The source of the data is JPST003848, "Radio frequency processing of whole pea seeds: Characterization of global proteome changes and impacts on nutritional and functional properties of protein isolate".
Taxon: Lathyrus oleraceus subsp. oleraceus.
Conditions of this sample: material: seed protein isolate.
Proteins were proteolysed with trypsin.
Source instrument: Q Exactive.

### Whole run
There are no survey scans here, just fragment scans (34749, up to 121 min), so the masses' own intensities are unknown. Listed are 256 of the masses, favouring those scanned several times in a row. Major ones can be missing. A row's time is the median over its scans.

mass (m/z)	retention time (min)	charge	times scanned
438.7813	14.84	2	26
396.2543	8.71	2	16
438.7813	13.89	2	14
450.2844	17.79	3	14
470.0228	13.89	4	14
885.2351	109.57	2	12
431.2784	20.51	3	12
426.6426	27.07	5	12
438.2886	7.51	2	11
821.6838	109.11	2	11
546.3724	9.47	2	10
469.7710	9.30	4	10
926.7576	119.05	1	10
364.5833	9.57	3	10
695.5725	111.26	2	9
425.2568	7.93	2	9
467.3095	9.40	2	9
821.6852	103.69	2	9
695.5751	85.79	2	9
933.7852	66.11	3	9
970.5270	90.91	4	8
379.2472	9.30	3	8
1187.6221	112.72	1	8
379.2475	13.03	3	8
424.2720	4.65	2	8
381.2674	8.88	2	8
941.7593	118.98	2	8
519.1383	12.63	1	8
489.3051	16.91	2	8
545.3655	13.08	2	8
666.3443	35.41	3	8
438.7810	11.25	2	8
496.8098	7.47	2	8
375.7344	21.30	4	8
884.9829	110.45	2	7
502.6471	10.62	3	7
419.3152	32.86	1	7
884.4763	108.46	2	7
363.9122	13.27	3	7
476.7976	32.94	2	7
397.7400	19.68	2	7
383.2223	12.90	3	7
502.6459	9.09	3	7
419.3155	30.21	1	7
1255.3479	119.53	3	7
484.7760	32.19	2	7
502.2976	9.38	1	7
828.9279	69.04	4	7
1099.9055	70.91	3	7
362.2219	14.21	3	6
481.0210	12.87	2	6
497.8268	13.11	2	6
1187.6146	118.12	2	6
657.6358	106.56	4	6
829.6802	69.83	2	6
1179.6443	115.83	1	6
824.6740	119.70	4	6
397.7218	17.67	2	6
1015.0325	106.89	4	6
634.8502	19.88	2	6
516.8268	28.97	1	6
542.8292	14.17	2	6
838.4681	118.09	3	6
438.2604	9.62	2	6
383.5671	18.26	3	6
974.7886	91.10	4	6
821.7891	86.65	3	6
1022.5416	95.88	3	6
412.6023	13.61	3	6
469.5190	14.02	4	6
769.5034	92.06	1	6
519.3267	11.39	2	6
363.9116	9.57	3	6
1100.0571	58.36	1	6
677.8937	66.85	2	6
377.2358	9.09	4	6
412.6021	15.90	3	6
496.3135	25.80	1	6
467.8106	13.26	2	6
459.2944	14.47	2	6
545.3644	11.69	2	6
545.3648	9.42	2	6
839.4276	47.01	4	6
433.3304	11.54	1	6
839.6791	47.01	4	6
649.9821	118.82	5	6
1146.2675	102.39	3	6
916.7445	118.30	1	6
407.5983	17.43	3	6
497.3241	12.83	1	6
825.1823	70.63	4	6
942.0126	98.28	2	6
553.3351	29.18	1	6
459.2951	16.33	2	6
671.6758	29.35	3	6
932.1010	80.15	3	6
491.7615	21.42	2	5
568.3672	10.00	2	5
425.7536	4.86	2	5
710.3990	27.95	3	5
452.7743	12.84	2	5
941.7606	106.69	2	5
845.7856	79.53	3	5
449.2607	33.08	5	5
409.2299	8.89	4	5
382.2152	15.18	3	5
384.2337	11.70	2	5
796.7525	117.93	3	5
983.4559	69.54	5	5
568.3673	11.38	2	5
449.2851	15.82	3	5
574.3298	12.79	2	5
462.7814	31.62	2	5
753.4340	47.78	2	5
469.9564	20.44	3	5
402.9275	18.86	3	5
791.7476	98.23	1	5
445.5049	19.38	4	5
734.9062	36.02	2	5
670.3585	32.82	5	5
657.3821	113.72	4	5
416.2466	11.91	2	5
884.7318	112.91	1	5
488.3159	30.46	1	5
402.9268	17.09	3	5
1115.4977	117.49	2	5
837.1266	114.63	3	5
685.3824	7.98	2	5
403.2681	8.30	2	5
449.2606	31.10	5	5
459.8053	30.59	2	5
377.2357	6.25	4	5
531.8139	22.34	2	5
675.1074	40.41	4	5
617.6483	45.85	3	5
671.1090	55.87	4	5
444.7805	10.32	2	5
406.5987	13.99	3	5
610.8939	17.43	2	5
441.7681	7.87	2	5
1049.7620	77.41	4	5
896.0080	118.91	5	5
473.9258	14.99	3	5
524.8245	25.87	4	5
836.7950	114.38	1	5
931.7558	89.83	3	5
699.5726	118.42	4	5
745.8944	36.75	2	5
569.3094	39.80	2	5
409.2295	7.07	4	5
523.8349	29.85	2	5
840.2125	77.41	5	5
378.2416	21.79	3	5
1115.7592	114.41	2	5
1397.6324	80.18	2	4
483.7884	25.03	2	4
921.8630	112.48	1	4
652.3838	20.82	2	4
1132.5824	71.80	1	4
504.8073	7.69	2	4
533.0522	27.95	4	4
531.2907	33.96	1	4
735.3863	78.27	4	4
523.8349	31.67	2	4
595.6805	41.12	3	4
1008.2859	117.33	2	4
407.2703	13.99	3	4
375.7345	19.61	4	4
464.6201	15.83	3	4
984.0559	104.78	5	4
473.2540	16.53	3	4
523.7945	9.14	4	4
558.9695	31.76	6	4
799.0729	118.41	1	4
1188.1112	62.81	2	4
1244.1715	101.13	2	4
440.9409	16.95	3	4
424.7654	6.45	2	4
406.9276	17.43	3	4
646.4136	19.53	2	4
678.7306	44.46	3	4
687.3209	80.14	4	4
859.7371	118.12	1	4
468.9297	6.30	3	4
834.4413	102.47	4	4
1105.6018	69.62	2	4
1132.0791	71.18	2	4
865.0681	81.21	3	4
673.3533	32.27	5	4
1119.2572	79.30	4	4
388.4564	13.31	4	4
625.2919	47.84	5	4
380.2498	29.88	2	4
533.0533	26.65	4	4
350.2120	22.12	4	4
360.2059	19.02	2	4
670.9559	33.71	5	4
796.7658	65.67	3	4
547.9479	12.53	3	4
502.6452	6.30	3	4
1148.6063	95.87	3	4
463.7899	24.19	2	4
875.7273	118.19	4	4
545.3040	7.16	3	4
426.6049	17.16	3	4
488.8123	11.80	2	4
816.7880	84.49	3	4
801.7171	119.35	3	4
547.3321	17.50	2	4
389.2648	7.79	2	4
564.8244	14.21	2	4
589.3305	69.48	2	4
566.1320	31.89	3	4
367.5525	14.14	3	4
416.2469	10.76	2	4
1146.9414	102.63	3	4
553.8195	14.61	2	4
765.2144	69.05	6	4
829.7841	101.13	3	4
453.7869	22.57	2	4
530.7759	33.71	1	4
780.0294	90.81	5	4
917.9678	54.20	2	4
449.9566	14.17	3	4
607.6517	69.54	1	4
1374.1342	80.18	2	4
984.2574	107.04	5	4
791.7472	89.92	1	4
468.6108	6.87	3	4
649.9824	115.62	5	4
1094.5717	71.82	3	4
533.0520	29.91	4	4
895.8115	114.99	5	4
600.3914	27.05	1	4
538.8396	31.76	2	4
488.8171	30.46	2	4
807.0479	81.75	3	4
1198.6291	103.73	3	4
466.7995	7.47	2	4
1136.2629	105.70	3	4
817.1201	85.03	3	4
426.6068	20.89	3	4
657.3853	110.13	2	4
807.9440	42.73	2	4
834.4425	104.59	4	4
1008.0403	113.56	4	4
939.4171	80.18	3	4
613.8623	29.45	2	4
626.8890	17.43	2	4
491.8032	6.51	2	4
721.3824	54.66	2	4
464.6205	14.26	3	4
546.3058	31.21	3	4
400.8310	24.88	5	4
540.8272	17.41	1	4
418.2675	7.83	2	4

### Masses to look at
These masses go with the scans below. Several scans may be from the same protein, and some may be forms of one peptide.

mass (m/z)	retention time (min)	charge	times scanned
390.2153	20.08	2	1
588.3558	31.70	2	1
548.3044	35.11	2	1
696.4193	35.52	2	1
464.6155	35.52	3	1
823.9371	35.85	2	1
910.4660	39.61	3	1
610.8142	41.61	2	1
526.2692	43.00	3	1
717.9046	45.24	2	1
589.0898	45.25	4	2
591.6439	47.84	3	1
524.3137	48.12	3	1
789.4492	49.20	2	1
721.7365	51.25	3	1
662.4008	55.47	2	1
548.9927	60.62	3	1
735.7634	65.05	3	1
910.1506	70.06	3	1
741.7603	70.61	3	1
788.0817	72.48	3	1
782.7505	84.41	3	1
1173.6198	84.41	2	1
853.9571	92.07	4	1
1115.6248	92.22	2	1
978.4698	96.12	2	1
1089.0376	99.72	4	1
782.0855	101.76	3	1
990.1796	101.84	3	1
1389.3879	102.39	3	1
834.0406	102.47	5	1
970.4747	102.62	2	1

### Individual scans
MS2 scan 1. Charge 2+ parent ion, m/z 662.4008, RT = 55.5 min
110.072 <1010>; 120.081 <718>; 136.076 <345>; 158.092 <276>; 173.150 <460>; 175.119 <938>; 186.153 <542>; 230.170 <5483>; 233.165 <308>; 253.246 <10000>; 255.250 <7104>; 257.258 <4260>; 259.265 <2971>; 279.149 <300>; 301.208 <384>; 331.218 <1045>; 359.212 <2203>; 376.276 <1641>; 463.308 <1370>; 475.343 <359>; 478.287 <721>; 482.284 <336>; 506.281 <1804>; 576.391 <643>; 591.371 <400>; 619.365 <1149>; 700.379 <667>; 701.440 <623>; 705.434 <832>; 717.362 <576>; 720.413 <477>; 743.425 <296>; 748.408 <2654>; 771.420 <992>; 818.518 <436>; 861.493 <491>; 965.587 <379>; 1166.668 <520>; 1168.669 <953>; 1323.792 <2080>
Rank 1: (tmt)-EFIEISK(tmt), 95%
Annotation: F immonium (120.081), intact tag (230.170), a1 (331.218), b1 (359.212), y1 (376.276), y2 (463.308), a2 (478.287), b2 (506.281), y3 (576.391), a3 (591.371), b3 (619.365), y4 (705.434), a4 (720.413), b4 (748.408), y5 (818.518), b5 (861.493), y6 (965.587), precursor (1323.792)

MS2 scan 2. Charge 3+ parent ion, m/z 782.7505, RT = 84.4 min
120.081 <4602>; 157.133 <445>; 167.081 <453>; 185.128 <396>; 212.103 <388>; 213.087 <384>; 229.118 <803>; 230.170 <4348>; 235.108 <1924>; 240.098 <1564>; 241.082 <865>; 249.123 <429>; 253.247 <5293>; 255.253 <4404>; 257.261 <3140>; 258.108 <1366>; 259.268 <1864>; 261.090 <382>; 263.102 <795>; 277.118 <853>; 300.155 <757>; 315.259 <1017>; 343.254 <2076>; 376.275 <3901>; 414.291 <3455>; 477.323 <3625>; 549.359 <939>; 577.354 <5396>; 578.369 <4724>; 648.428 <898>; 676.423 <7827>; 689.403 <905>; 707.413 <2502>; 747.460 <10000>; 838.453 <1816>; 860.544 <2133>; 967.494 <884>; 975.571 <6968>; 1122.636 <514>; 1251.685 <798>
Rank 1: (tmt)-LAYVAIDFEQEMETTK(tmt), 99%
Annotation: F immonium (120.081), int. AI-CO (157.133), int. AI (185.128), int. ID (229.118), intact tag (230.170), int. AY (235.108), int. EQ-H2O (240.098), int. FE-CO (249.123), int. EQ (258.108), int. EM (261.090), int. DF (263.102), int. FE (277.118), int. AID (300.155), a1 (315.259), b1 (343.254), y1 (376.275), b2 (414.291), y2 (477.323), a3 (549.359), b3 (577.354), y3 (578.369), a4 (648.428), b4 (676.423), y4-H2O (689.403), y4 (707.413), b5 (747.460), y5 (838.453), b6 (860.544), y6 (967.494), b7 (975.571), b8 (1122.636), b9 (1251.685)

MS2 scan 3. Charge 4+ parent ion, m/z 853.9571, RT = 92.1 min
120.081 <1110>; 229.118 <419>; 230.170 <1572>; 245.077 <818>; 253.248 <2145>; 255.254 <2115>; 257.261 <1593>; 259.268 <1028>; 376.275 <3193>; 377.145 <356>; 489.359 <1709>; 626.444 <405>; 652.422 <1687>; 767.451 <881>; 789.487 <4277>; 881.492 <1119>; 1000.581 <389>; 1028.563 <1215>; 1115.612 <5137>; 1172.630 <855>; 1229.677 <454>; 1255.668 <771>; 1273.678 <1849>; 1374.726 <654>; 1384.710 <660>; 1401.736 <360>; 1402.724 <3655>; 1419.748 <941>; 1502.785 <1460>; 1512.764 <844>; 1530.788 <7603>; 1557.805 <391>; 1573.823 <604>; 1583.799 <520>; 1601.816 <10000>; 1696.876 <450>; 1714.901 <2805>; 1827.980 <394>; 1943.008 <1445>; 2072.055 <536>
Rank 1: (tmt)-SK(tmt)DPNDGTEQALLDELSIFNDYLK(tmt), 99%
Annotation: F immonium (120.081), int. LD (229.118), intact tag (230.170), int. DE (245.077), y1 (376.275), int. FND (377.145), y2 (489.359), y3 (652.422), y4 (767.451), b3 (789.487), y5 (881.492), b5 (1000.581), y6 (1028.563), b6 (1115.612), b7 (1172.630), b8-H2O (1255.668), b8 (1273.678), a9 (1374.726), b9-H2O (1384.710), b9 (1402.724), a10 (1502.785), b10-H2O (1512.764), b10 (1530.788), a11 (1573.823), b11-H2O (1583.799), b11 (1601.816), b12-H2O (1696.876), b12 (1714.901), b13 (1827.980), b14 (1943.008), b15 (2072.055)

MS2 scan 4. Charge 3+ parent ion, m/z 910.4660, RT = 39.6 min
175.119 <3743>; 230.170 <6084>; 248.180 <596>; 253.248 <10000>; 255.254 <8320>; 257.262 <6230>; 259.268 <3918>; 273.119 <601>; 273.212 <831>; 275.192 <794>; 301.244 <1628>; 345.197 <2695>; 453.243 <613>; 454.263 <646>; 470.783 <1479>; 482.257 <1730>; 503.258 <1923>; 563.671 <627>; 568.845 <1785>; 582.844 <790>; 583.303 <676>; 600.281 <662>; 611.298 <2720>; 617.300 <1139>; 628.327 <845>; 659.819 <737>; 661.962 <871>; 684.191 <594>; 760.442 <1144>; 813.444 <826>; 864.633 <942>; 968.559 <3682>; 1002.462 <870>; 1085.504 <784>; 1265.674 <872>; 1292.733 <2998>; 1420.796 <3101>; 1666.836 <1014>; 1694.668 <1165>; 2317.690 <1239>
Rank 1: not identified

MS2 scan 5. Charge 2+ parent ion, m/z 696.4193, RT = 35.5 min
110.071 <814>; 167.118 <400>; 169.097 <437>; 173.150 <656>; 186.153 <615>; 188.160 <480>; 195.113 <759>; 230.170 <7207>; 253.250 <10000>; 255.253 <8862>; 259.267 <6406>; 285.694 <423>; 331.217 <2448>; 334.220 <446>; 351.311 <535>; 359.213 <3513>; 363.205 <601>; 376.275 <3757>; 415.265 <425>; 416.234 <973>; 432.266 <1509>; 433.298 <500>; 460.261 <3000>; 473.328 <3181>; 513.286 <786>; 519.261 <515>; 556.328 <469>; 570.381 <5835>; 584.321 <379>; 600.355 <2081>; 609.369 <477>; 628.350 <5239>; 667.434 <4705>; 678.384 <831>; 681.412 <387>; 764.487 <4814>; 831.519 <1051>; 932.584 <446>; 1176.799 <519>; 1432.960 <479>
Rank 1: (tmt)-ETPAPPPPK(tmt), 99%
Annotation: int. PP-CO (167.118), int. PA (169.097), int. PP (195.113), intact tag (230.170), a1 (331.217), y4++ (334.220), b1 (359.213), int. PAPP (363.205), y1 (376.275), a2 (432.266), b2 (460.261), y2 (473.328), y3 (570.381), a4 (600.355), b4 (628.350), y4 (667.434), y5 (764.487), y7 (932.584)

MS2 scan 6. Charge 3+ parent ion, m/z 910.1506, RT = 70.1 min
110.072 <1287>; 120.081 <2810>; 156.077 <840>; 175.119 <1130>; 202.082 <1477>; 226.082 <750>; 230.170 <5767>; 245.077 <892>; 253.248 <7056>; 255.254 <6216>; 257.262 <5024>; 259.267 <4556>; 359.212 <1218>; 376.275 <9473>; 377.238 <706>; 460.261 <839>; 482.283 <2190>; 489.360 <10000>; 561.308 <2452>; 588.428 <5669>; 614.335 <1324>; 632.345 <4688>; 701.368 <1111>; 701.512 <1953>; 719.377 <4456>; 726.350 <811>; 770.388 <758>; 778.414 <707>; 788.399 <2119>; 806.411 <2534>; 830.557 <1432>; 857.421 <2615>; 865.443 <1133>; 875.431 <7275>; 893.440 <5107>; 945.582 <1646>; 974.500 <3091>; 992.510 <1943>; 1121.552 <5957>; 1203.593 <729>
Rank 1: (tmt)-ETTASSSVELNSSNFDELVIK(tmt), 99%
Annotation: F immonium (120.081), int. NS (202.082), intact tag (230.170), int. DE (245.077), b1 (359.212), y1 (376.275), b2 (460.261), y2 (489.360), b3 (561.308), y3 (588.428), b4-H2O (614.335), b4 (632.345), b5-H2O (701.368), y4 (701.512), b5 (719.377), a6 (778.414), b6-H2O (788.399), b6 (806.411), y5 (830.557), a7 (865.443), b7-H2O (875.431), b7 (893.440), y6 (945.582), b8-H2O (974.500), b8 (992.510), b9 (1121.552)

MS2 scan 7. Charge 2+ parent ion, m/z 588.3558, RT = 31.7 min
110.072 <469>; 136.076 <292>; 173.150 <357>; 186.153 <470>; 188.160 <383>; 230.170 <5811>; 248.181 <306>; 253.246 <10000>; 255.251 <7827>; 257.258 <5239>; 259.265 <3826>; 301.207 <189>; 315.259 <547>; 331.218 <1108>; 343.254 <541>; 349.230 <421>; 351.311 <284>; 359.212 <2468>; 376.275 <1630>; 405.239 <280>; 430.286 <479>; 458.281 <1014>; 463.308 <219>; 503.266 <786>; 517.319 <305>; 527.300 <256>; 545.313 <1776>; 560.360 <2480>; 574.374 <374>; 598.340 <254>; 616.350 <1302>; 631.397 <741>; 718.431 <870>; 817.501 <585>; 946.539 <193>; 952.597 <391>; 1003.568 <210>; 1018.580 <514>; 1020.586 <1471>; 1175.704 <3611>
Rank 1: (tmt)-EVSAPSK(tmt), 99%
Annotation: intact tag (230.170), a1 (331.218), b1 (359.212), y1 (376.275), a2 (430.286), b2 (458.281), y2 (463.308), a3 (517.319), b3-H2O (527.300), b3 (545.313), y3 (560.360), b4-H2O (598.340), b4 (616.350), y4 (631.397), y5 (718.431), y6 (817.501), precursor (1175.704)

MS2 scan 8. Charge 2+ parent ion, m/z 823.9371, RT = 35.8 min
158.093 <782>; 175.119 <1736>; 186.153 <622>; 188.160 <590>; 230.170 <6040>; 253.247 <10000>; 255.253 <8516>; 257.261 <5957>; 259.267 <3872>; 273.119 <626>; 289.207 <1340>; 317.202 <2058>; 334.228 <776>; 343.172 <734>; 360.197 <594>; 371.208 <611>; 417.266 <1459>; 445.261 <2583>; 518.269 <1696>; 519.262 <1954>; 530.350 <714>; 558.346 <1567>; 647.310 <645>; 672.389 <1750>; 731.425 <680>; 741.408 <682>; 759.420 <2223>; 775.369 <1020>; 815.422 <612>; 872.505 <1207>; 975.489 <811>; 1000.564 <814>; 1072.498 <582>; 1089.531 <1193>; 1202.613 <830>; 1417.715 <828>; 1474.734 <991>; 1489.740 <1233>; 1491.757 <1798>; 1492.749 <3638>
Rank 1: (tmt)-SQLNSLQEASGGAR, 99%
Annotation: y1-NH3 (158.093), y1 (175.119), intact tag (230.170), int. ASGG (273.119), a1 (289.207), b1 (317.202), y4-NH3 (343.172), y4 (360.197), a2 (417.266), b2 (445.261), y6 (518.269), a3 (530.350), b3 (558.346), y7 (647.310), b4 (672.389), a5 (731.425), b5-H2O (741.408), b5 (759.420), y8 (775.369), precursor-NH3++ (815.422), b6 (872.505), y10 (975.489), b7 (1000.564), y11-NH3 (1072.498), y11 (1089.531), y12 (1202.613)

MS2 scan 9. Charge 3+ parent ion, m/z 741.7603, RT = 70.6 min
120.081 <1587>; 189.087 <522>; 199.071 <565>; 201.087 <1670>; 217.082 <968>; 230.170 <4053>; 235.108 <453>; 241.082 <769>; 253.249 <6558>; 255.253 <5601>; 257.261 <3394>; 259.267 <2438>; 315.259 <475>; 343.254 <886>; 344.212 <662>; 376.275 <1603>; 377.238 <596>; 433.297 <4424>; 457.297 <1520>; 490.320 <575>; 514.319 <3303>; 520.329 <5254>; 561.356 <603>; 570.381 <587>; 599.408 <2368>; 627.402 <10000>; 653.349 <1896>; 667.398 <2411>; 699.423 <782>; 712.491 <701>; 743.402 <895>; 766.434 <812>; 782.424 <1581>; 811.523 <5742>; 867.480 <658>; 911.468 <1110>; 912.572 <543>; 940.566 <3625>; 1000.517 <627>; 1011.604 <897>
Rank 1: (tmt)-STPINEEIPPLLEAGGK(tmt), 85%; alternatively another sequence or form, 15%
Annotation: intact tag (230.170), y1 (376.275), y2 (433.297), y3 (490.320), y4 (561.356), b7 (1000.517)
Looks chimeric with: (tmt)-LNGLLAEASSEEDFSGK(tmt), 3+, precursor 742.39. Ions: b2 (457.297), b3 (514.319), y3 (520.329), b4 (627.402), y4 (667.398), y5 (782.424), b6 (811.523), y6 (911.468), b7 (940.566), b8 (1011.604)

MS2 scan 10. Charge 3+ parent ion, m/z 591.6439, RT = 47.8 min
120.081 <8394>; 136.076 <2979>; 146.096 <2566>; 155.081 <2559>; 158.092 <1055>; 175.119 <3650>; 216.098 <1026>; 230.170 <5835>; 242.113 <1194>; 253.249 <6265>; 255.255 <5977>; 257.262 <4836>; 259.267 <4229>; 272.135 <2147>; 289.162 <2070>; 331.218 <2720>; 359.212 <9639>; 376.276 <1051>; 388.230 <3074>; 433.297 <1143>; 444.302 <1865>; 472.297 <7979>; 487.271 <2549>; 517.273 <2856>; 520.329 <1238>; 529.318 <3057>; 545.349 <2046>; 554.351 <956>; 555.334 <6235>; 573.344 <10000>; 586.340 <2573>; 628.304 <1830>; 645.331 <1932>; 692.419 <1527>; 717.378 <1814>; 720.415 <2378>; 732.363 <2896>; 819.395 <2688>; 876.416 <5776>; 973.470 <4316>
Rank 1: (tmt)-QEVMIGYSDSGK(tmt) as its M+1 isotope, 55%; alternatively another sequence or form, 45%
Annotation: Y immonium (136.076), intact tag (230.170), y1 (376.276), y2 (433.297), b2 (487.271), y3 (520.329), b3 (586.340), b4 (717.378)

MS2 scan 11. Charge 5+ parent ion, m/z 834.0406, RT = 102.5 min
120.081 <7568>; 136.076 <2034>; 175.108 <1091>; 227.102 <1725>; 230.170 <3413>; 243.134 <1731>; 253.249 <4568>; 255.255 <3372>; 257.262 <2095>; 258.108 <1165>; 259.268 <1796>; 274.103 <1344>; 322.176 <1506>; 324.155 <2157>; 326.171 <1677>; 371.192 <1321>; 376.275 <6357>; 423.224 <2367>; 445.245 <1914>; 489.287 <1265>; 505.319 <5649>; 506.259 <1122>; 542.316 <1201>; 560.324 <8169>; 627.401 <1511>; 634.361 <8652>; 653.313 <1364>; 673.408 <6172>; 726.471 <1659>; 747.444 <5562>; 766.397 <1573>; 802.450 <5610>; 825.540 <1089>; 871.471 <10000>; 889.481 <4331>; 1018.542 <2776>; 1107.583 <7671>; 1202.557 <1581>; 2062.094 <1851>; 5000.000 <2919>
Rank 1: (tmt)-TASAIESFALEQLETNVAPPEVTELYSADILEEK(tmt), 90%
Annotation: F immonium (120.081), Y immonium (136.076), int. PE (227.102), intact tag (230.170), int. IE (243.134), int. EQ (258.108), int. SAD (274.103), int. PPE (324.155), int. PEV (326.171), int. LEQ (371.192), y1 (376.275), int. PPEV (423.224), b3 (489.287), y2 (505.319), b4-H2O (542.316), b4 (560.324), y3 (634.361), int. PPEVTE (653.313), b5 (673.408), y4 (747.444), b6 (802.450), b7-H2O (871.471), b7 (889.481), b8-H2O (1018.542), b9 (1107.583), y16 (2062.094)

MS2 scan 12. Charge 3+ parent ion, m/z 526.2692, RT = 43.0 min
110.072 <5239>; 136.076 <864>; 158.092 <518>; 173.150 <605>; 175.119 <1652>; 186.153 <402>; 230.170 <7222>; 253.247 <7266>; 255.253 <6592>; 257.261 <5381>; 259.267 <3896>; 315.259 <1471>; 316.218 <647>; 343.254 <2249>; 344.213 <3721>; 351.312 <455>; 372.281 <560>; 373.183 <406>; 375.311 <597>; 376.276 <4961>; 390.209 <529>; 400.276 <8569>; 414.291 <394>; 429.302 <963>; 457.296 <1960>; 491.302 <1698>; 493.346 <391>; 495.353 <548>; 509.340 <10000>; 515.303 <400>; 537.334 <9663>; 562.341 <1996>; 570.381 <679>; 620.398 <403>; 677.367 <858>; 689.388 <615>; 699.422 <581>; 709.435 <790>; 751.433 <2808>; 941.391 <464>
Rank 1: [+229.1629]-LGHVDC[+45.9877]DADK[+229.1629], 90%
Annotation: H immonium (110.072), intact tag (230.170), a1 (315.259), b1 (343.254), a2 (372.281), y1 (376.276), b2 (400.276), y2 (491.302), a3 (509.340), b3 (537.334), y3 (562.341), y4 (677.367), b5 (751.433), y6 (941.391)

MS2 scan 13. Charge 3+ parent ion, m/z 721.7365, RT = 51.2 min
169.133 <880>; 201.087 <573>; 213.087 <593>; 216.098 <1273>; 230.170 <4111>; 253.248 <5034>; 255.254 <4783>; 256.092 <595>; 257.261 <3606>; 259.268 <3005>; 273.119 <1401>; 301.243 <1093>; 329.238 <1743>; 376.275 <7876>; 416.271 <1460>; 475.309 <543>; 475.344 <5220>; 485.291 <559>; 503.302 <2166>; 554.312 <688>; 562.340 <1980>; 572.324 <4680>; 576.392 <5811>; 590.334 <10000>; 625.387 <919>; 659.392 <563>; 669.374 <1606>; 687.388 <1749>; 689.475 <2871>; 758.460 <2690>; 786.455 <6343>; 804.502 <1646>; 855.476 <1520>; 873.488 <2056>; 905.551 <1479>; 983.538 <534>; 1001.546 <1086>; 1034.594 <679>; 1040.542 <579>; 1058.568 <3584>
Rank 1: (tmt)-VSSSPVSQGAETDLTVK(tmt), 99%
Annotation: int. AE (201.087), int. SQ (216.098), intact tag (230.170), int. SQG (273.119), a1 (301.243), b1 (329.238), y1 (376.275), b2 (416.271), a3 (475.309), y2 (475.344), b3-H2O (485.291), b3 (503.302), a4 (562.340), b4-H2O (572.324), y3 (576.392), b4 (590.334), a5 (659.392), b5-H2O (669.374), b5 (687.388), y4 (689.475), a6 (758.460), b6 (786.455), y5 (804.502), b7-H2O (855.476), b7 (873.488), y6 (905.551), b8-H2O (983.538), b8 (1001.546), y7 (1034.594), b9 (1058.568)

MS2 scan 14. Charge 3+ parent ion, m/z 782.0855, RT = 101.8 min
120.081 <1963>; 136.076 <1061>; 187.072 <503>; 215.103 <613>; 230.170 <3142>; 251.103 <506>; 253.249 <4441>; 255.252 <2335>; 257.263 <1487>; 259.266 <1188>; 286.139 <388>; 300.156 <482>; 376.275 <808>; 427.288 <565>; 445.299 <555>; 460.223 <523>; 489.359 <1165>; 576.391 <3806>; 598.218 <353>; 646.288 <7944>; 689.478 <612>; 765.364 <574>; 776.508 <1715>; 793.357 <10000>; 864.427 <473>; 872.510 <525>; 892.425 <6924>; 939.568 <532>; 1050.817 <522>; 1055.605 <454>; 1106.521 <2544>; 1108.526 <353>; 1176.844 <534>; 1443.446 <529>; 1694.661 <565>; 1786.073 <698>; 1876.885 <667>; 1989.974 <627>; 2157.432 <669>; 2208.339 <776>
Rank 1: (tmt)-DDADFVVDALDYSISK(tmt)L, 99%
Annotation: F immonium (120.081), Y immonium (136.076), int. DA (187.072), int. VD (215.103), intact tag (230.170), int. YS (251.103), int. VDA (286.139), int. DAL (300.156), int. SK(tmt)-H2O (427.288), int. SK(tmt) (445.299), b2 (460.223), y2 (489.359), y3 (576.391), b4 (646.288), y4 (689.478), a5 (765.364), y5 (776.508), b5 (793.357), a6 (864.427), b6 (892.425), y6 (939.568), b8 (1106.521)

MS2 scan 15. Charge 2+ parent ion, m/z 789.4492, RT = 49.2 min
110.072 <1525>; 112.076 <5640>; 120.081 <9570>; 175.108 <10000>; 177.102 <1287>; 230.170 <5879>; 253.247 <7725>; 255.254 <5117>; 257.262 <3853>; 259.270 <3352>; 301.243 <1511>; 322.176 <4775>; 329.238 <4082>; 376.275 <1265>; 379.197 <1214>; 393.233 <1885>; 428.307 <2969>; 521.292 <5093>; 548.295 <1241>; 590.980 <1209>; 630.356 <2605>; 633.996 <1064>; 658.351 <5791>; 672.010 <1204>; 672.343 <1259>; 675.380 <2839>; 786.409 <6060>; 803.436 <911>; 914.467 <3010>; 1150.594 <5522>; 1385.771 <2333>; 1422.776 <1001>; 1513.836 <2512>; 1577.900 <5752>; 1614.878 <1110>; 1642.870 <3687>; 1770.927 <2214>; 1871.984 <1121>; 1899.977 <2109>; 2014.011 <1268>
Rank 1: (tmt)-VVPGSGAEEFK(tmt), 90%
Annotation: F immonium (120.081), intact tag (230.170), a1 (301.243), b1 (329.238), y1 (376.275), b2 (428.307), y9 (1150.594), precursor (1577.900)

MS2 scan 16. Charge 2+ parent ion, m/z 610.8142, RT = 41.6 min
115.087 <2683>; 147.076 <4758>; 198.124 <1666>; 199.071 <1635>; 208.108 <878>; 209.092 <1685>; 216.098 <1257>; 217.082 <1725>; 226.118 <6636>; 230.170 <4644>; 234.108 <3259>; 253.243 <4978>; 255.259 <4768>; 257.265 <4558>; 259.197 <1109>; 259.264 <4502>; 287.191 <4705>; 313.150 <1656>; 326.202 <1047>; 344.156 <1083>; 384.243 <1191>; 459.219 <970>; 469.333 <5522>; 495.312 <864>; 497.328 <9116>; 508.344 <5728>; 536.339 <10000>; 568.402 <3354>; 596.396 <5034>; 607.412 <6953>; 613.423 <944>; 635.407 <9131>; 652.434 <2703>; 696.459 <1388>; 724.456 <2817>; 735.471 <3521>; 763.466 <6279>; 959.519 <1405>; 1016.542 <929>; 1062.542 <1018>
Rank 1: no peptide assigned

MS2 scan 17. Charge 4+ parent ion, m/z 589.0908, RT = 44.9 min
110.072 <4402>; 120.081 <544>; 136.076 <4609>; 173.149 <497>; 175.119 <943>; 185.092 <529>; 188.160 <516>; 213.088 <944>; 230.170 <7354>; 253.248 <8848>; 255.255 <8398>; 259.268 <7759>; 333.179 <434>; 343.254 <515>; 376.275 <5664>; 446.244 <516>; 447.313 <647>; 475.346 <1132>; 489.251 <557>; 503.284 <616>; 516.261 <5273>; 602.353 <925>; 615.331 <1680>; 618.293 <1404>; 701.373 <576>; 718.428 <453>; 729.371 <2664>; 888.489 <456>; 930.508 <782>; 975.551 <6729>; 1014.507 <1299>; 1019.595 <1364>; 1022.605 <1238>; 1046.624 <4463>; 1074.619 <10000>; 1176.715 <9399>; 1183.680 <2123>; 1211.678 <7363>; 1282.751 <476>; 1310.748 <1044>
Rank 1: (tmt)-TN(deam)GDK(tmt)VHVLPDENVK(tmt), 98%
Annotation: H immonium (110.072), intact tag (230.170), y1 (376.275), b2 (446.244), y2 (475.346), b4 (618.293), y4 (718.428), y6 (930.508), b5 (975.551), a6 (1046.624), b6 (1074.619), a7 (1183.680), b7 (1211.678), a8 (1282.751), b8 (1310.748)

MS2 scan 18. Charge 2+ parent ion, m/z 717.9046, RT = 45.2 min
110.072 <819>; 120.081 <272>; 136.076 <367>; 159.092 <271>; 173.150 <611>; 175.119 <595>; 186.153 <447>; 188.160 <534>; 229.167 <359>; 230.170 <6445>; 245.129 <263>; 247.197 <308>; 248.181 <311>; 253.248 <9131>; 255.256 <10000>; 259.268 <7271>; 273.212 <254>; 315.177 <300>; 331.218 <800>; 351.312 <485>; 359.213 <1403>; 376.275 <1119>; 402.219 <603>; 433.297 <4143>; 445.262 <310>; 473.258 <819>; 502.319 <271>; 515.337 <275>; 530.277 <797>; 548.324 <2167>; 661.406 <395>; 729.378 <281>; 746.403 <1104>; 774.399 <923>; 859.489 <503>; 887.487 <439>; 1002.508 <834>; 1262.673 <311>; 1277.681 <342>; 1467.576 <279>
Rank 1: (tmt)-ENGPFIN(deam)GK(tmt), 99%
Annotation: F immonium (120.081), intact tag (230.170), a1 (331.218), b1 (359.213), y1 (376.275), y2 (433.297), a2 (445.262), b2 (473.258), b3 (530.277), y3 (548.324), y4 (661.406), a5 (746.403), b5 (774.399), a6 (859.489), b6 (887.487), b7 (1002.508)

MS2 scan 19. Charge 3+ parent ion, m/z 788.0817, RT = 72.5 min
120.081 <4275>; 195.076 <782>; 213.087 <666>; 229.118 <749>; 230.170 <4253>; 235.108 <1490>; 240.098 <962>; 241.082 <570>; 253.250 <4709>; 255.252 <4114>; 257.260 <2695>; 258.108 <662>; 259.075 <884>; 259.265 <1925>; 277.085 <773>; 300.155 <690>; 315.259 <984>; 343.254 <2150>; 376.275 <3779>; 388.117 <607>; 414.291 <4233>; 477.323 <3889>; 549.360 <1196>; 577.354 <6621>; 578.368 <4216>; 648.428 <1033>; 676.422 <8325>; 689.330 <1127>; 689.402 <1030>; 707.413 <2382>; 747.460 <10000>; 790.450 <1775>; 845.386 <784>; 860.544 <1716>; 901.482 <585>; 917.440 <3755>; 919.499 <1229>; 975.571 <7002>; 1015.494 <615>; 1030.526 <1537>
Against scan 2, the neutral mass is about 15.99 Da heavier. Shared peaks include that scan's b4, b5, b6, b7, y1, y2, y3 and y4.
Rank 1: (tmt)-LAYVAIDFEQEM(ox)ETTK(tmt), 99%
Annotation: F immonium (120.081), int. ID (229.118), intact tag (230.170), int. AY (235.108), int. EQ-H2O (240.098), int. EQ (258.108), int. EM(ox)-H2O (259.075), int. EM(ox) (277.085), int. AID (300.155), a1 (315.259), b1 (343.254), y1 (376.275), b2 (414.291), y2 (477.323), a3 (549.360), b3 (577.354), y3 (578.368), a4 (648.428), b4 (676.422), y4-H2O (689.402), y4 (707.413), b5 (747.460), y5-CH4SO (790.450), b6 (860.544), b7 (975.571)

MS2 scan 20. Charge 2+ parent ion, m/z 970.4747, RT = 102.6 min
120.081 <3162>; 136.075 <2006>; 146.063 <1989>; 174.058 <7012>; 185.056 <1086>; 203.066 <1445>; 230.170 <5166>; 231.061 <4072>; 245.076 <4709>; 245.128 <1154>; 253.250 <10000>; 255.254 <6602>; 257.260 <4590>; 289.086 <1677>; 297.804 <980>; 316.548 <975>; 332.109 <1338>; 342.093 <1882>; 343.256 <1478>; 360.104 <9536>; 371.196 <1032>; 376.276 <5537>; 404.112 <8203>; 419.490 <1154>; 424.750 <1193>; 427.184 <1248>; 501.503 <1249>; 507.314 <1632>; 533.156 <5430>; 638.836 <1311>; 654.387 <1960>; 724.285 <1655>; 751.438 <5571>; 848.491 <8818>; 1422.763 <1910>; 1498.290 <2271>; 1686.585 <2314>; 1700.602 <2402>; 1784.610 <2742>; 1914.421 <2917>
Rank 1: (ac)-MDDEIAFDLPPFMK(tmt), 99%
Annotation: F immonium (120.081), a1 (146.063), b1 (174.058), intact tag (230.170), b2 (289.086), int. DDE-H2O (342.093), int. DDE (360.104), y1 (376.276), b3 (404.112), y2 (507.314), b4 (533.156), y3 (654.387), y4 (751.438), y5 (848.491)

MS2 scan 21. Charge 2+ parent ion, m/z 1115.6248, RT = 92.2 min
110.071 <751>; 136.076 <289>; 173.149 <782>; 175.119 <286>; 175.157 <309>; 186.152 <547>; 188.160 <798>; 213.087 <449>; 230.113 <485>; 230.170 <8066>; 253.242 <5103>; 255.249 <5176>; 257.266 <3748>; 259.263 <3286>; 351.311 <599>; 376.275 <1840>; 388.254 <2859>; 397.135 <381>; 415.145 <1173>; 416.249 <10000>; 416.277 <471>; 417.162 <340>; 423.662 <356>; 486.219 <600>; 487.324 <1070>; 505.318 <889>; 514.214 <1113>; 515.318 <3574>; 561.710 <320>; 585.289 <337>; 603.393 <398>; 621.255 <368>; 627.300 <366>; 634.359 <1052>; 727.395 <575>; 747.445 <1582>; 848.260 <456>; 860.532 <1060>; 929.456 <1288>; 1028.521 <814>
Rank 1: (tmt)-WVPDSDVITQILEEK(tmt), 99%
Annotation: int. PD (213.087), int. TQ (230.113), intact tag (230.170), y1 (376.275), a1 (388.254), int. PDSD (415.145), b1 (416.249), int. DSDV (417.162), a2 (487.324), y2 (505.318), int. PDSDV (514.214), b2 (515.318), int. PDSDVI (627.300), y3 (634.359), b4 (727.395), y4 (747.445), y5 (860.532), b6 (929.456), b7 (1028.521)

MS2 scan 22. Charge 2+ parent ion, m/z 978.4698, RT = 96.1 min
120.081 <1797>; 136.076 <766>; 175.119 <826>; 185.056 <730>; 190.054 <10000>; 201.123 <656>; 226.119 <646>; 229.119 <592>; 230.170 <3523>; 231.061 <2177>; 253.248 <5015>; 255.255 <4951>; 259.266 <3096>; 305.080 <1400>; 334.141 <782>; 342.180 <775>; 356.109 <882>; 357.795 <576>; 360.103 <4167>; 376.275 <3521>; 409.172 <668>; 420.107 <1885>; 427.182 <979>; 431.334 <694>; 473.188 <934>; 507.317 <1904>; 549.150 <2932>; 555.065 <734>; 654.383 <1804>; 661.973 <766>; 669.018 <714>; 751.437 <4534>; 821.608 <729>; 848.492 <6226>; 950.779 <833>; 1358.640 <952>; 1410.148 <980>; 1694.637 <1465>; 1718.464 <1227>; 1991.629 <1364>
Compared with scan 20, this peptide measures about 15.99 Da heavier. Shared peaks include scan 20's y1, y2, y3, y4 and y5. Shifted by that mass: scan 20's b1 to 190.054, b2 to 305.080, b3 to 420.107, b4 to 549.150.
Rank 1: (ac)-M(ox)DDEIAFDLPPFMK(tmt), 99%
Annotation: F immonium (120.081), b1 (190.054), int. DL-CO (201.123), int. DL (229.119), intact tag (230.170), int. DD (231.061), b2 (305.080), int. AFD (334.141), int. PPF (342.180), b3-CH4SO (356.109), int. DDE (360.103), y1 (376.275), b3 (420.107), int. DDEI (473.188), y2 (507.317), b4 (549.150), y3 (654.383), y4 (751.437), y5 (848.492)

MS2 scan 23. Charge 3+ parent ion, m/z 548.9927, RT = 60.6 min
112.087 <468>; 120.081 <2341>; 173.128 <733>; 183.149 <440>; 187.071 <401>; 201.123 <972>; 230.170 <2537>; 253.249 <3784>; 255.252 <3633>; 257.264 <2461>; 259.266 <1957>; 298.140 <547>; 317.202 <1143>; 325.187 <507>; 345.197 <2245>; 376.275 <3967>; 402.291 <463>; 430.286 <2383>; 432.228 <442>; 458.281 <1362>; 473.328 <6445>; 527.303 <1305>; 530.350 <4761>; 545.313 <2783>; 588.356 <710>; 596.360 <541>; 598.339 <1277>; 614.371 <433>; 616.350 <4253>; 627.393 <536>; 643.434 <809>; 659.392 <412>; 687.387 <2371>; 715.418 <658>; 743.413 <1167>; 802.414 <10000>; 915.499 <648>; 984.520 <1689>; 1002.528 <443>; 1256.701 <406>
Rank 1: (tmt)-DISAADLSLGPK(tmt), 99%
Annotation: int. IS-CO (173.128), int. AD (187.071), int. IS (201.123), intact tag (230.170), a1 (317.202), b1 (345.197), y1 (376.275), a2 (430.286), b2 (458.281), y2 (473.328), b3-H2O (527.303), y3 (530.350), b3 (545.313), a4 (588.356), b4-H2O (598.339), b4 (616.350), y4 (643.434), a5 (659.392), b5 (687.387), b6 (802.414), b7 (915.499), b8-H2O (984.520), b8 (1002.528)

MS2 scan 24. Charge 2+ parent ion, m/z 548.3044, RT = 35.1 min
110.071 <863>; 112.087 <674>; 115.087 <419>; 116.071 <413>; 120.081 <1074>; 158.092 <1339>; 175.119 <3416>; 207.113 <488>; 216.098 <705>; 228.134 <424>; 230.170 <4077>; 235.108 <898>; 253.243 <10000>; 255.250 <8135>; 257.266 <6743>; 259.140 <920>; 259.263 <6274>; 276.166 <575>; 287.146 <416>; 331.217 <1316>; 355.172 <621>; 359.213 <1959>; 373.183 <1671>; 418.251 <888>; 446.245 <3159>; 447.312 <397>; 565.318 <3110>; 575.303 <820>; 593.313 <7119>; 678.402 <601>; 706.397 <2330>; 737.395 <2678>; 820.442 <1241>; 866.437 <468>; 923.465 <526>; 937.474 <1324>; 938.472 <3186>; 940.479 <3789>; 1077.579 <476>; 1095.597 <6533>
Rank 1: (tmt)-ESFINTR, 99%
Annotation: R-NH3 immonium (112.087), F immonium (120.081), y1-NH3 (158.092), y1 (175.119), intact tag (230.170), y2-NH3 (259.140), y2 (276.166), a1 (331.217), b1 (359.213), y3-NH3 (373.183), a2 (418.251), b2 (446.245), a3 (565.318), b3-H2O (575.303), b3 (593.313), a4 (678.402), b4 (706.397), y6 (737.395), b5 (820.442), precursor (1095.597)

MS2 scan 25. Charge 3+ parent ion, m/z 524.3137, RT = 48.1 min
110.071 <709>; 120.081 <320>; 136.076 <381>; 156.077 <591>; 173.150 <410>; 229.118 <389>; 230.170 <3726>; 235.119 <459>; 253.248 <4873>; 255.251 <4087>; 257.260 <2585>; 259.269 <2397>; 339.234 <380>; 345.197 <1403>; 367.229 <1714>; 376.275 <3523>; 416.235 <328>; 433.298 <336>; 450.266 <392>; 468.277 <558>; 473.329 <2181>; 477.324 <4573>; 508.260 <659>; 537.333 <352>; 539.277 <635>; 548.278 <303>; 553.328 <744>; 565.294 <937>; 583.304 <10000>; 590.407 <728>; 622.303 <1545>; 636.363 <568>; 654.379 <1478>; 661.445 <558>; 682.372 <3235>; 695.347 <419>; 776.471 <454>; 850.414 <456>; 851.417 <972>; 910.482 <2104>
Rank 1: (tmt)-HTDVLDAITK(tmt), 99%
Annotation: H immonium (110.071), int. LD (229.118), intact tag (230.170), a1 (339.234), b1 (367.229), y1 (376.275), b2-H2O (450.266), b2 (468.277), y2 (477.324), b3-H2O (565.294), b3 (583.304), y3 (590.407), a4 (654.379), y4 (661.445), b4 (682.372), y5 (776.471), b6 (910.482)

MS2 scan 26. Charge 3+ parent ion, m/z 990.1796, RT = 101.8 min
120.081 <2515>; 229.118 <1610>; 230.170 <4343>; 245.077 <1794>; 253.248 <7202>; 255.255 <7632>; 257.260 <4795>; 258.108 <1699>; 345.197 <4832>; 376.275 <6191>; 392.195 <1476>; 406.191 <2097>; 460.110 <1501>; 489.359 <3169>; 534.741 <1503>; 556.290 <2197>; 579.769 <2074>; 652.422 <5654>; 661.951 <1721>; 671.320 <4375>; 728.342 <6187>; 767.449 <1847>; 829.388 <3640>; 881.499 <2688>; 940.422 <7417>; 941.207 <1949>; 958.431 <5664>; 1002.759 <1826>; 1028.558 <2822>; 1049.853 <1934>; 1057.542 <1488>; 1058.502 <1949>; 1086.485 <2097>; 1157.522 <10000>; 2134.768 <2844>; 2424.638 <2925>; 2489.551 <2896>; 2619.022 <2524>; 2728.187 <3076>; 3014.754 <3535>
Against scan 3, this peptide measures about 444.28 Da lighter. Recurring here: scan 3's y1, y2, y3, y4, y5 and y6. Shifted by that mass: that scan's b3 to 345.197 (b1 here), b5 to 556.290 (b3 here), b6 to 671.320 (b4 here), b7 to 728.342 (b5 here), b8 to 829.388 (b6 here).
Rank 1: (tmt)-DPNDGTEQALLDELSIFNDYLK(tmt), 99%
Annotation: F immonium (120.081), int. LD (229.118), intact tag (230.170), int. DE (245.077), int. EQ (258.108), b1 (345.197), y1 (376.275), y2 (489.359), b3 (556.290), y3 (652.422), b4 (671.320), b5 (728.342), y4 (767.449), b6 (829.388), y5 (881.499), b7-H2O (940.422), b7 (958.431), y6 (1028.558), b8 (1086.485), b9 (1157.522)

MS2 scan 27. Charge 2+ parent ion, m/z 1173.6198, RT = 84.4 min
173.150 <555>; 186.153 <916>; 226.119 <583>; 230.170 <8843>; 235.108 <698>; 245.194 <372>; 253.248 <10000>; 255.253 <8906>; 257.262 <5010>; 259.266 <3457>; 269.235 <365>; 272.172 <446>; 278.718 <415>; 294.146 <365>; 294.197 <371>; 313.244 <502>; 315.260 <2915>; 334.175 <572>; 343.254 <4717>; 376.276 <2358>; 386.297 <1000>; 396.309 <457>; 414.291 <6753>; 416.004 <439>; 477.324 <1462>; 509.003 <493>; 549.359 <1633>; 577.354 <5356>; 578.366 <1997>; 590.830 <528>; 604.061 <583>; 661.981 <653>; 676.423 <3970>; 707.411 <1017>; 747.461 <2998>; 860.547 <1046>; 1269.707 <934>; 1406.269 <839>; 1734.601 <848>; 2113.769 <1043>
Same neutral mass as scan 2, in a different charge state and at about the same time. Recurring here: scan 2's b3, b4, b5, b6, y1, y2, y3 and y4.
Rank 1: (tmt)-LAYVAIDFEQEMETTK(tmt), 99%
Annotation: intact tag (230.170), int. AY (235.108), a1 (315.260), int. AYV (334.175), b1 (343.254), y1 (376.276), a2 (386.297), b2 (414.291), y2 (477.324), a3 (549.359), b3 (577.354), y3 (578.366), b4 (676.423), y4 (707.411), b5 (747.461), b6 (860.547)

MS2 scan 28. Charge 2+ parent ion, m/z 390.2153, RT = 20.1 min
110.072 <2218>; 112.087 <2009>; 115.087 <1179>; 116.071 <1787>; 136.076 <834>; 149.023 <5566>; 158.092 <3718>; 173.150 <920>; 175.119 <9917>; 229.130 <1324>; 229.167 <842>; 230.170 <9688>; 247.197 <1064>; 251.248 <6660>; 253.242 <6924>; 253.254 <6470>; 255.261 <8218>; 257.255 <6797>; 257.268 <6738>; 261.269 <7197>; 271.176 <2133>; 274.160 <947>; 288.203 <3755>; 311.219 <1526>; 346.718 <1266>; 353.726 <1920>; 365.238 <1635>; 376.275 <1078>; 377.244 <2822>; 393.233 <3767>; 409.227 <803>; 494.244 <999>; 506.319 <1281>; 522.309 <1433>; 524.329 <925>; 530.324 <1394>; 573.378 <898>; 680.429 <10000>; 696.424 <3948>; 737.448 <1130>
Rank 1: no confident match

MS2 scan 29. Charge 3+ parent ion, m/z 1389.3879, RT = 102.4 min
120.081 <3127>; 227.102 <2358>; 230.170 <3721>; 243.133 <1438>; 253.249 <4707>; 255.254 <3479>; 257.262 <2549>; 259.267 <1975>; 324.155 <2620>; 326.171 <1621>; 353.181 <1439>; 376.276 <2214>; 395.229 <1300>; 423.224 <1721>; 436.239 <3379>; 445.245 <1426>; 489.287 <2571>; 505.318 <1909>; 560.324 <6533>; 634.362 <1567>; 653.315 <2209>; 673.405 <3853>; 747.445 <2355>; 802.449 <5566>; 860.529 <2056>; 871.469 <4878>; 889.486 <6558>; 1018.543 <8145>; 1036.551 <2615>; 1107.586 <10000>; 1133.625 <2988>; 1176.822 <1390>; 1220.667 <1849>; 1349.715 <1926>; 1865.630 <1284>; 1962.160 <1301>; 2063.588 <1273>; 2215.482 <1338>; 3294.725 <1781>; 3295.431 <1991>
The same neutral mass as scan 11, in a different charge state and at about the same time. The peaks in common include scan 11's b5, b6, b7, b9, y1, y2, y3 and y4.
Rank 1: (tmt)-TASAIESFALEQLETNVAPPEVTELYSADILEEK(tmt), 90%
Annotation: F immonium (120.081), int. PE (227.102), intact tag (230.170), int. IE (243.133), int. PPE (324.155), int. PEV (326.171), y1 (376.276), int. PPEV (423.224), b3 (489.287), y2 (505.318), b4 (560.324), y3 (634.362), int. PPEVTE (653.315), b5 (673.405), y4 (747.445), b6 (802.449), y5 (860.529), b7-H2O (871.469), b7 (889.486), b8-H2O (1018.543), b8 (1036.551), b9 (1107.586), y8 (1133.625), b10 (1220.667), b11 (1349.715)

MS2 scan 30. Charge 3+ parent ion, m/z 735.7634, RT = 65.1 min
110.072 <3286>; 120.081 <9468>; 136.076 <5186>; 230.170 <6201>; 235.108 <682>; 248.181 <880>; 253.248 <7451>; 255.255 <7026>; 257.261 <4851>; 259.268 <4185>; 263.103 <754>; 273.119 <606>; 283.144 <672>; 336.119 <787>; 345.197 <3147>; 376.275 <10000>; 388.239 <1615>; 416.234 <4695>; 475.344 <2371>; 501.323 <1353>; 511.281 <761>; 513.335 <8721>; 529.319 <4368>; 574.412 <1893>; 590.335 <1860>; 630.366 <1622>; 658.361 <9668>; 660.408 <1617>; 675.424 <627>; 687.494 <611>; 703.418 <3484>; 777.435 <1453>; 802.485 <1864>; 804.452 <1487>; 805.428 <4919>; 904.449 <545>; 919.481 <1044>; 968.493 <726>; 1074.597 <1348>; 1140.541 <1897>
Rank 1: (tmt)-VSSSLVSQGVETDIVVK(tmt), 99%
Annotation: intact tag (230.170), y1 (376.275), y2 (475.344), y3 (574.412), b4 (590.335), a5 (675.424), y4 (687.494), b5 (703.418), b6 (802.485), b9 (1074.597)
Looks chimeric with: (tmt)-DAIEFYGDFDGSFHK(tmt), 3+, precursor 736.04. Ions: b2 (416.234), y2 (513.335), b3 (529.319), b4 (658.361), y5 (804.452), b5 (805.428), y6 (919.481), b6 (968.493), b8 (1140.541)

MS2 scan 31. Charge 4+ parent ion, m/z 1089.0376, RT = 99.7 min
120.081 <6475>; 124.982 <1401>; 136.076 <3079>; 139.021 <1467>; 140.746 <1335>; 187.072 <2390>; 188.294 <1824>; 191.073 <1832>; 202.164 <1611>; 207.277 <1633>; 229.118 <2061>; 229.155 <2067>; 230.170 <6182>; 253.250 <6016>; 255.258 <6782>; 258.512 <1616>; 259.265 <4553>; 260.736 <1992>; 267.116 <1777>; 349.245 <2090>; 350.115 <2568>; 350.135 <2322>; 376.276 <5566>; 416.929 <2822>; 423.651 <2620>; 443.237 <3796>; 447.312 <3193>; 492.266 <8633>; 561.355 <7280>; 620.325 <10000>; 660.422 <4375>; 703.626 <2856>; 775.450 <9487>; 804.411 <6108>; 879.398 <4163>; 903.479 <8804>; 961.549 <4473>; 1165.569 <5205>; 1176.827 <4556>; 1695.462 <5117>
Rank 1: (tmt)-FDQPSVFDSSGEVGDITGFYMIDEEGVLQSVDVNAK(tmt), 90%
Annotation: F immonium (120.081), Y immonium (136.076), int. GE (187.072), int. EV (229.118), intact tag (230.170), a1 (349.245), int. FDS (350.135), y1 (376.276), y2 (447.312), b2 (492.266), y3 (561.355), b3 (620.325), y4 (660.422), y5 (775.450), b5 (804.411), b6 (903.479), y7 (961.549), b8 (1165.569)

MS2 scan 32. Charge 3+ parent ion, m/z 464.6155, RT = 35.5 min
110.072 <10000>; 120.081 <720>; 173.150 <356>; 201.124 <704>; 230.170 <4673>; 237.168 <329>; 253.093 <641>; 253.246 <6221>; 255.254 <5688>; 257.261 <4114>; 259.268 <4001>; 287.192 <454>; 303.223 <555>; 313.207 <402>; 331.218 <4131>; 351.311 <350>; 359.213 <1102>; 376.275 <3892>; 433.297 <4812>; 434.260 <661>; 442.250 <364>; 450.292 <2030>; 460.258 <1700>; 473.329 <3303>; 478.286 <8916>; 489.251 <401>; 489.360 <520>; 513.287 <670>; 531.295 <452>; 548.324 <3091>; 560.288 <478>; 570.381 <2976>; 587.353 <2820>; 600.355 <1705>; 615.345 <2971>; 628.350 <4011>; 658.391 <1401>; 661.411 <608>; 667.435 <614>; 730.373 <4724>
Same neutral mass as scan 5, in a different charge state and at about the same time. Shared peaks include scan 5's b1, b2, b4, y1, y2, y3 and y4.
Rank 1: (tmt)-ETPAPPPPK(tmt), 99%
Annotation: intact tag (230.170), y2++ (237.168), a1 (331.218), b1 (359.213), y1 (376.275), b2-H2O (442.250), b2 (460.258), y2 (473.329), y3 (570.381), a4 (600.355), b4 (628.350), y4 (667.435)

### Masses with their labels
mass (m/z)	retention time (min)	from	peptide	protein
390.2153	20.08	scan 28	unknown	-
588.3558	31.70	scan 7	(tmt)-EVSAPSK(tmt)	Acetyltransferase component of pyruvate dehydrogenase complex (A0A9D5AXP6)
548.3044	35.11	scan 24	(tmt)-ESFINTR	Glutathione S-transferase dhar3 (A0A9D4WTA4)
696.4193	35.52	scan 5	(tmt)-ETPAPPPPK(tmt)	Acetyltransferase component of pyruvate dehydrogenase complex (A0A9D5AXP6)
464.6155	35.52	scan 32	(tmt)-ETPAPPPPK(tmt)	Acetyltransferase component of pyruvate dehydrogenase complex (A0A9D5AXP6)
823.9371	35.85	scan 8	(tmt)-SQLNSLQEASGGAR	Acetyltransferase component of pyruvate dehydrogenase complex (A0A9D5AXP6)
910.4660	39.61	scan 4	unknown	-
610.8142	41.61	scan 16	unknown	-
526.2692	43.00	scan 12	[+229.1629]-LGHVDC[+45.9877]DADK[+229.1629]	protein disulfide-isomerase (A0A9D4Y8K6)
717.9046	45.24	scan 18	(tmt)-ENGPFIN(deam)GK(tmt)	Glutathione S-transferase dhar3 (A0A9D4WTA4)
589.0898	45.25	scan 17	(tmt)-TN(deam)GDK(tmt)VHVLPDENVK(tmt)	Uncharacterized protein (A0A9D5BE63)
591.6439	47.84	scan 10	(tmt)-QEVMIGYSDSGK(tmt) as its M+1 isotope (uncertain)	phosphoenolpyruvate carboxylase (A0A9D5ASN8), if the peptide is right
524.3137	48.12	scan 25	(tmt)-HTDVLDAITK(tmt)	phosphoenolpyruvate carboxylase (A0A9D5ASN8)
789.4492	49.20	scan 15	(tmt)-VVPGSGAEEFK(tmt)	Acetyltransferase component of pyruvate dehydrogenase complex (A0A9D5AXP6)
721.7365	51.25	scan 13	(tmt)-VSSSPVSQGAETDLTVK(tmt)	Uncharacterized protein (A0A9D5BE63)
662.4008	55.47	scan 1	(tmt)-EFIEISK(tmt)	phosphoenolpyruvate carboxylase (A0A9D5ASN8)
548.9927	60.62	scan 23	(tmt)-DISAADLSLGPK(tmt)	Glutathione S-transferase dhar3 (A0A9D4WTA4)
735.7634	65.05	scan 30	(tmt)-VSSSLVSQGVETDIVVK(tmt)	Uncharacterized protein (A0A9D5BE63)
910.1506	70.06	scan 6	(tmt)-ETTASSSVELNSSNFDELVIK(tmt)	protein disulfide-isomerase (A0A9D4Y8K6)
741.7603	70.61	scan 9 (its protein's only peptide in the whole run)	(tmt)-STPINEEIPPLLEAGGK(tmt)	Villin-2 (A0A9D4XV13) (rests on one peptide)
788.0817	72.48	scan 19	(tmt)-LAYVAIDFEQEM(ox)ETTK(tmt)	Actin (A0A9D5BRJ8)
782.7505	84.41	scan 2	(tmt)-LAYVAIDFEQEMETTK(tmt)	Actin (A0A9D5BRJ8)
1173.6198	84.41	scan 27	(tmt)-LAYVAIDFEQEMETTK(tmt)	Actin (A0A9D5BRJ8)
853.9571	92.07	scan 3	(tmt)-SK(tmt)DPNDGTEQALLDELSIFNDYLK(tmt)	Glutathione S-transferase dhar3 (A0A9D4WTA4)
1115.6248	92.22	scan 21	(tmt)-WVPDSDVITQILEEK(tmt)	Glutathione S-transferase dhar3 (A0A9D4WTA4)
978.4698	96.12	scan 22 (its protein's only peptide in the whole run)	(ac)-M(ox)DDEIAFDLPPFMK(tmt)	Alpha/beta hydrolase fold-3 domain-containing protein (A0A9D4VQ65) (rests on one peptide)
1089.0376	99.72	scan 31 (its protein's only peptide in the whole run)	(tmt)-FDQPSVFDSSGEVGDITGFYMIDEEGVLQSVDVNAK(tmt)	Photosystem II reaction center Psb28 protein (A0A9D5A4L6) (rests on one peptide)
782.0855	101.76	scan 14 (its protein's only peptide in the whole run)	(tmt)-DDADFVVDALDYSISK(tmt)L	alanine--glyoxylate transaminase (A0A9D4VJC9) (rests on one peptide)
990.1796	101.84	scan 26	(tmt)-DPNDGTEQALLDELSIFNDYLK(tmt)	Glutathione S-transferase dhar3 (A0A9D4WTA4)
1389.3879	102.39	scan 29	(tmt)-TASAIESFALEQLETNVAPPEVTELYSADILEEK(tmt)	protein disulfide-isomerase (A0A9D4Y8K6)
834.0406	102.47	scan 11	(tmt)-TASAIESFALEQLETNVAPPEVTELYSADILEEK(tmt)	protein disulfide-isomerase (A0A9D4Y8K6)
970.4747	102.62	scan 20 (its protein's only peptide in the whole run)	(ac)-MDDEIAFDLPPFMK(tmt)	Alpha/beta hydrolase fold-3 domain-containing protein (A0A9D4VQ65) (rests on one peptide)

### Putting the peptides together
- Scans 1 and 25: 2 peptides of phosphoenolpyruvate carboxylase (KIW84_044165, A0A9D5ASN8). These scans cover residues 501-510 and 967-973 of its 1010 residues. Scan 10 may belong here too.
- Scans 3, 18, 21, 23, 24 and 26: 6 peptides of Glutathione S-transferase dhar3 (KIW84_053562, A0A9D4WTA4). These scans cover residues 121-135, 164-208 and 242-248 of its 264 residues.
- Scans 5, 7, 8, 15 and 32: 4 peptides of Acetyltransferase component of pyruvate dehydrogenase complex (KIW84_045811, A0A9D5AXP6). These scans cover residues 220-228, 301-307, 360-373 and 498-508 of its 548 residues.
- Scans 6, 11, 12 and 29: 3 peptides of protein disulfide-isomerase (KIW84_020884, A0A9D4Y8K6). These scans cover residues 155-175, 212-221 and 253-286 of its 435 residues.
- Scans 13, 17 and 30: 3 peptides of Uncharacterized protein (KIW84_010468, A0A9D5BE63). These scans cover residues 225-239, 302-318 and 349-365 of its 458 residues.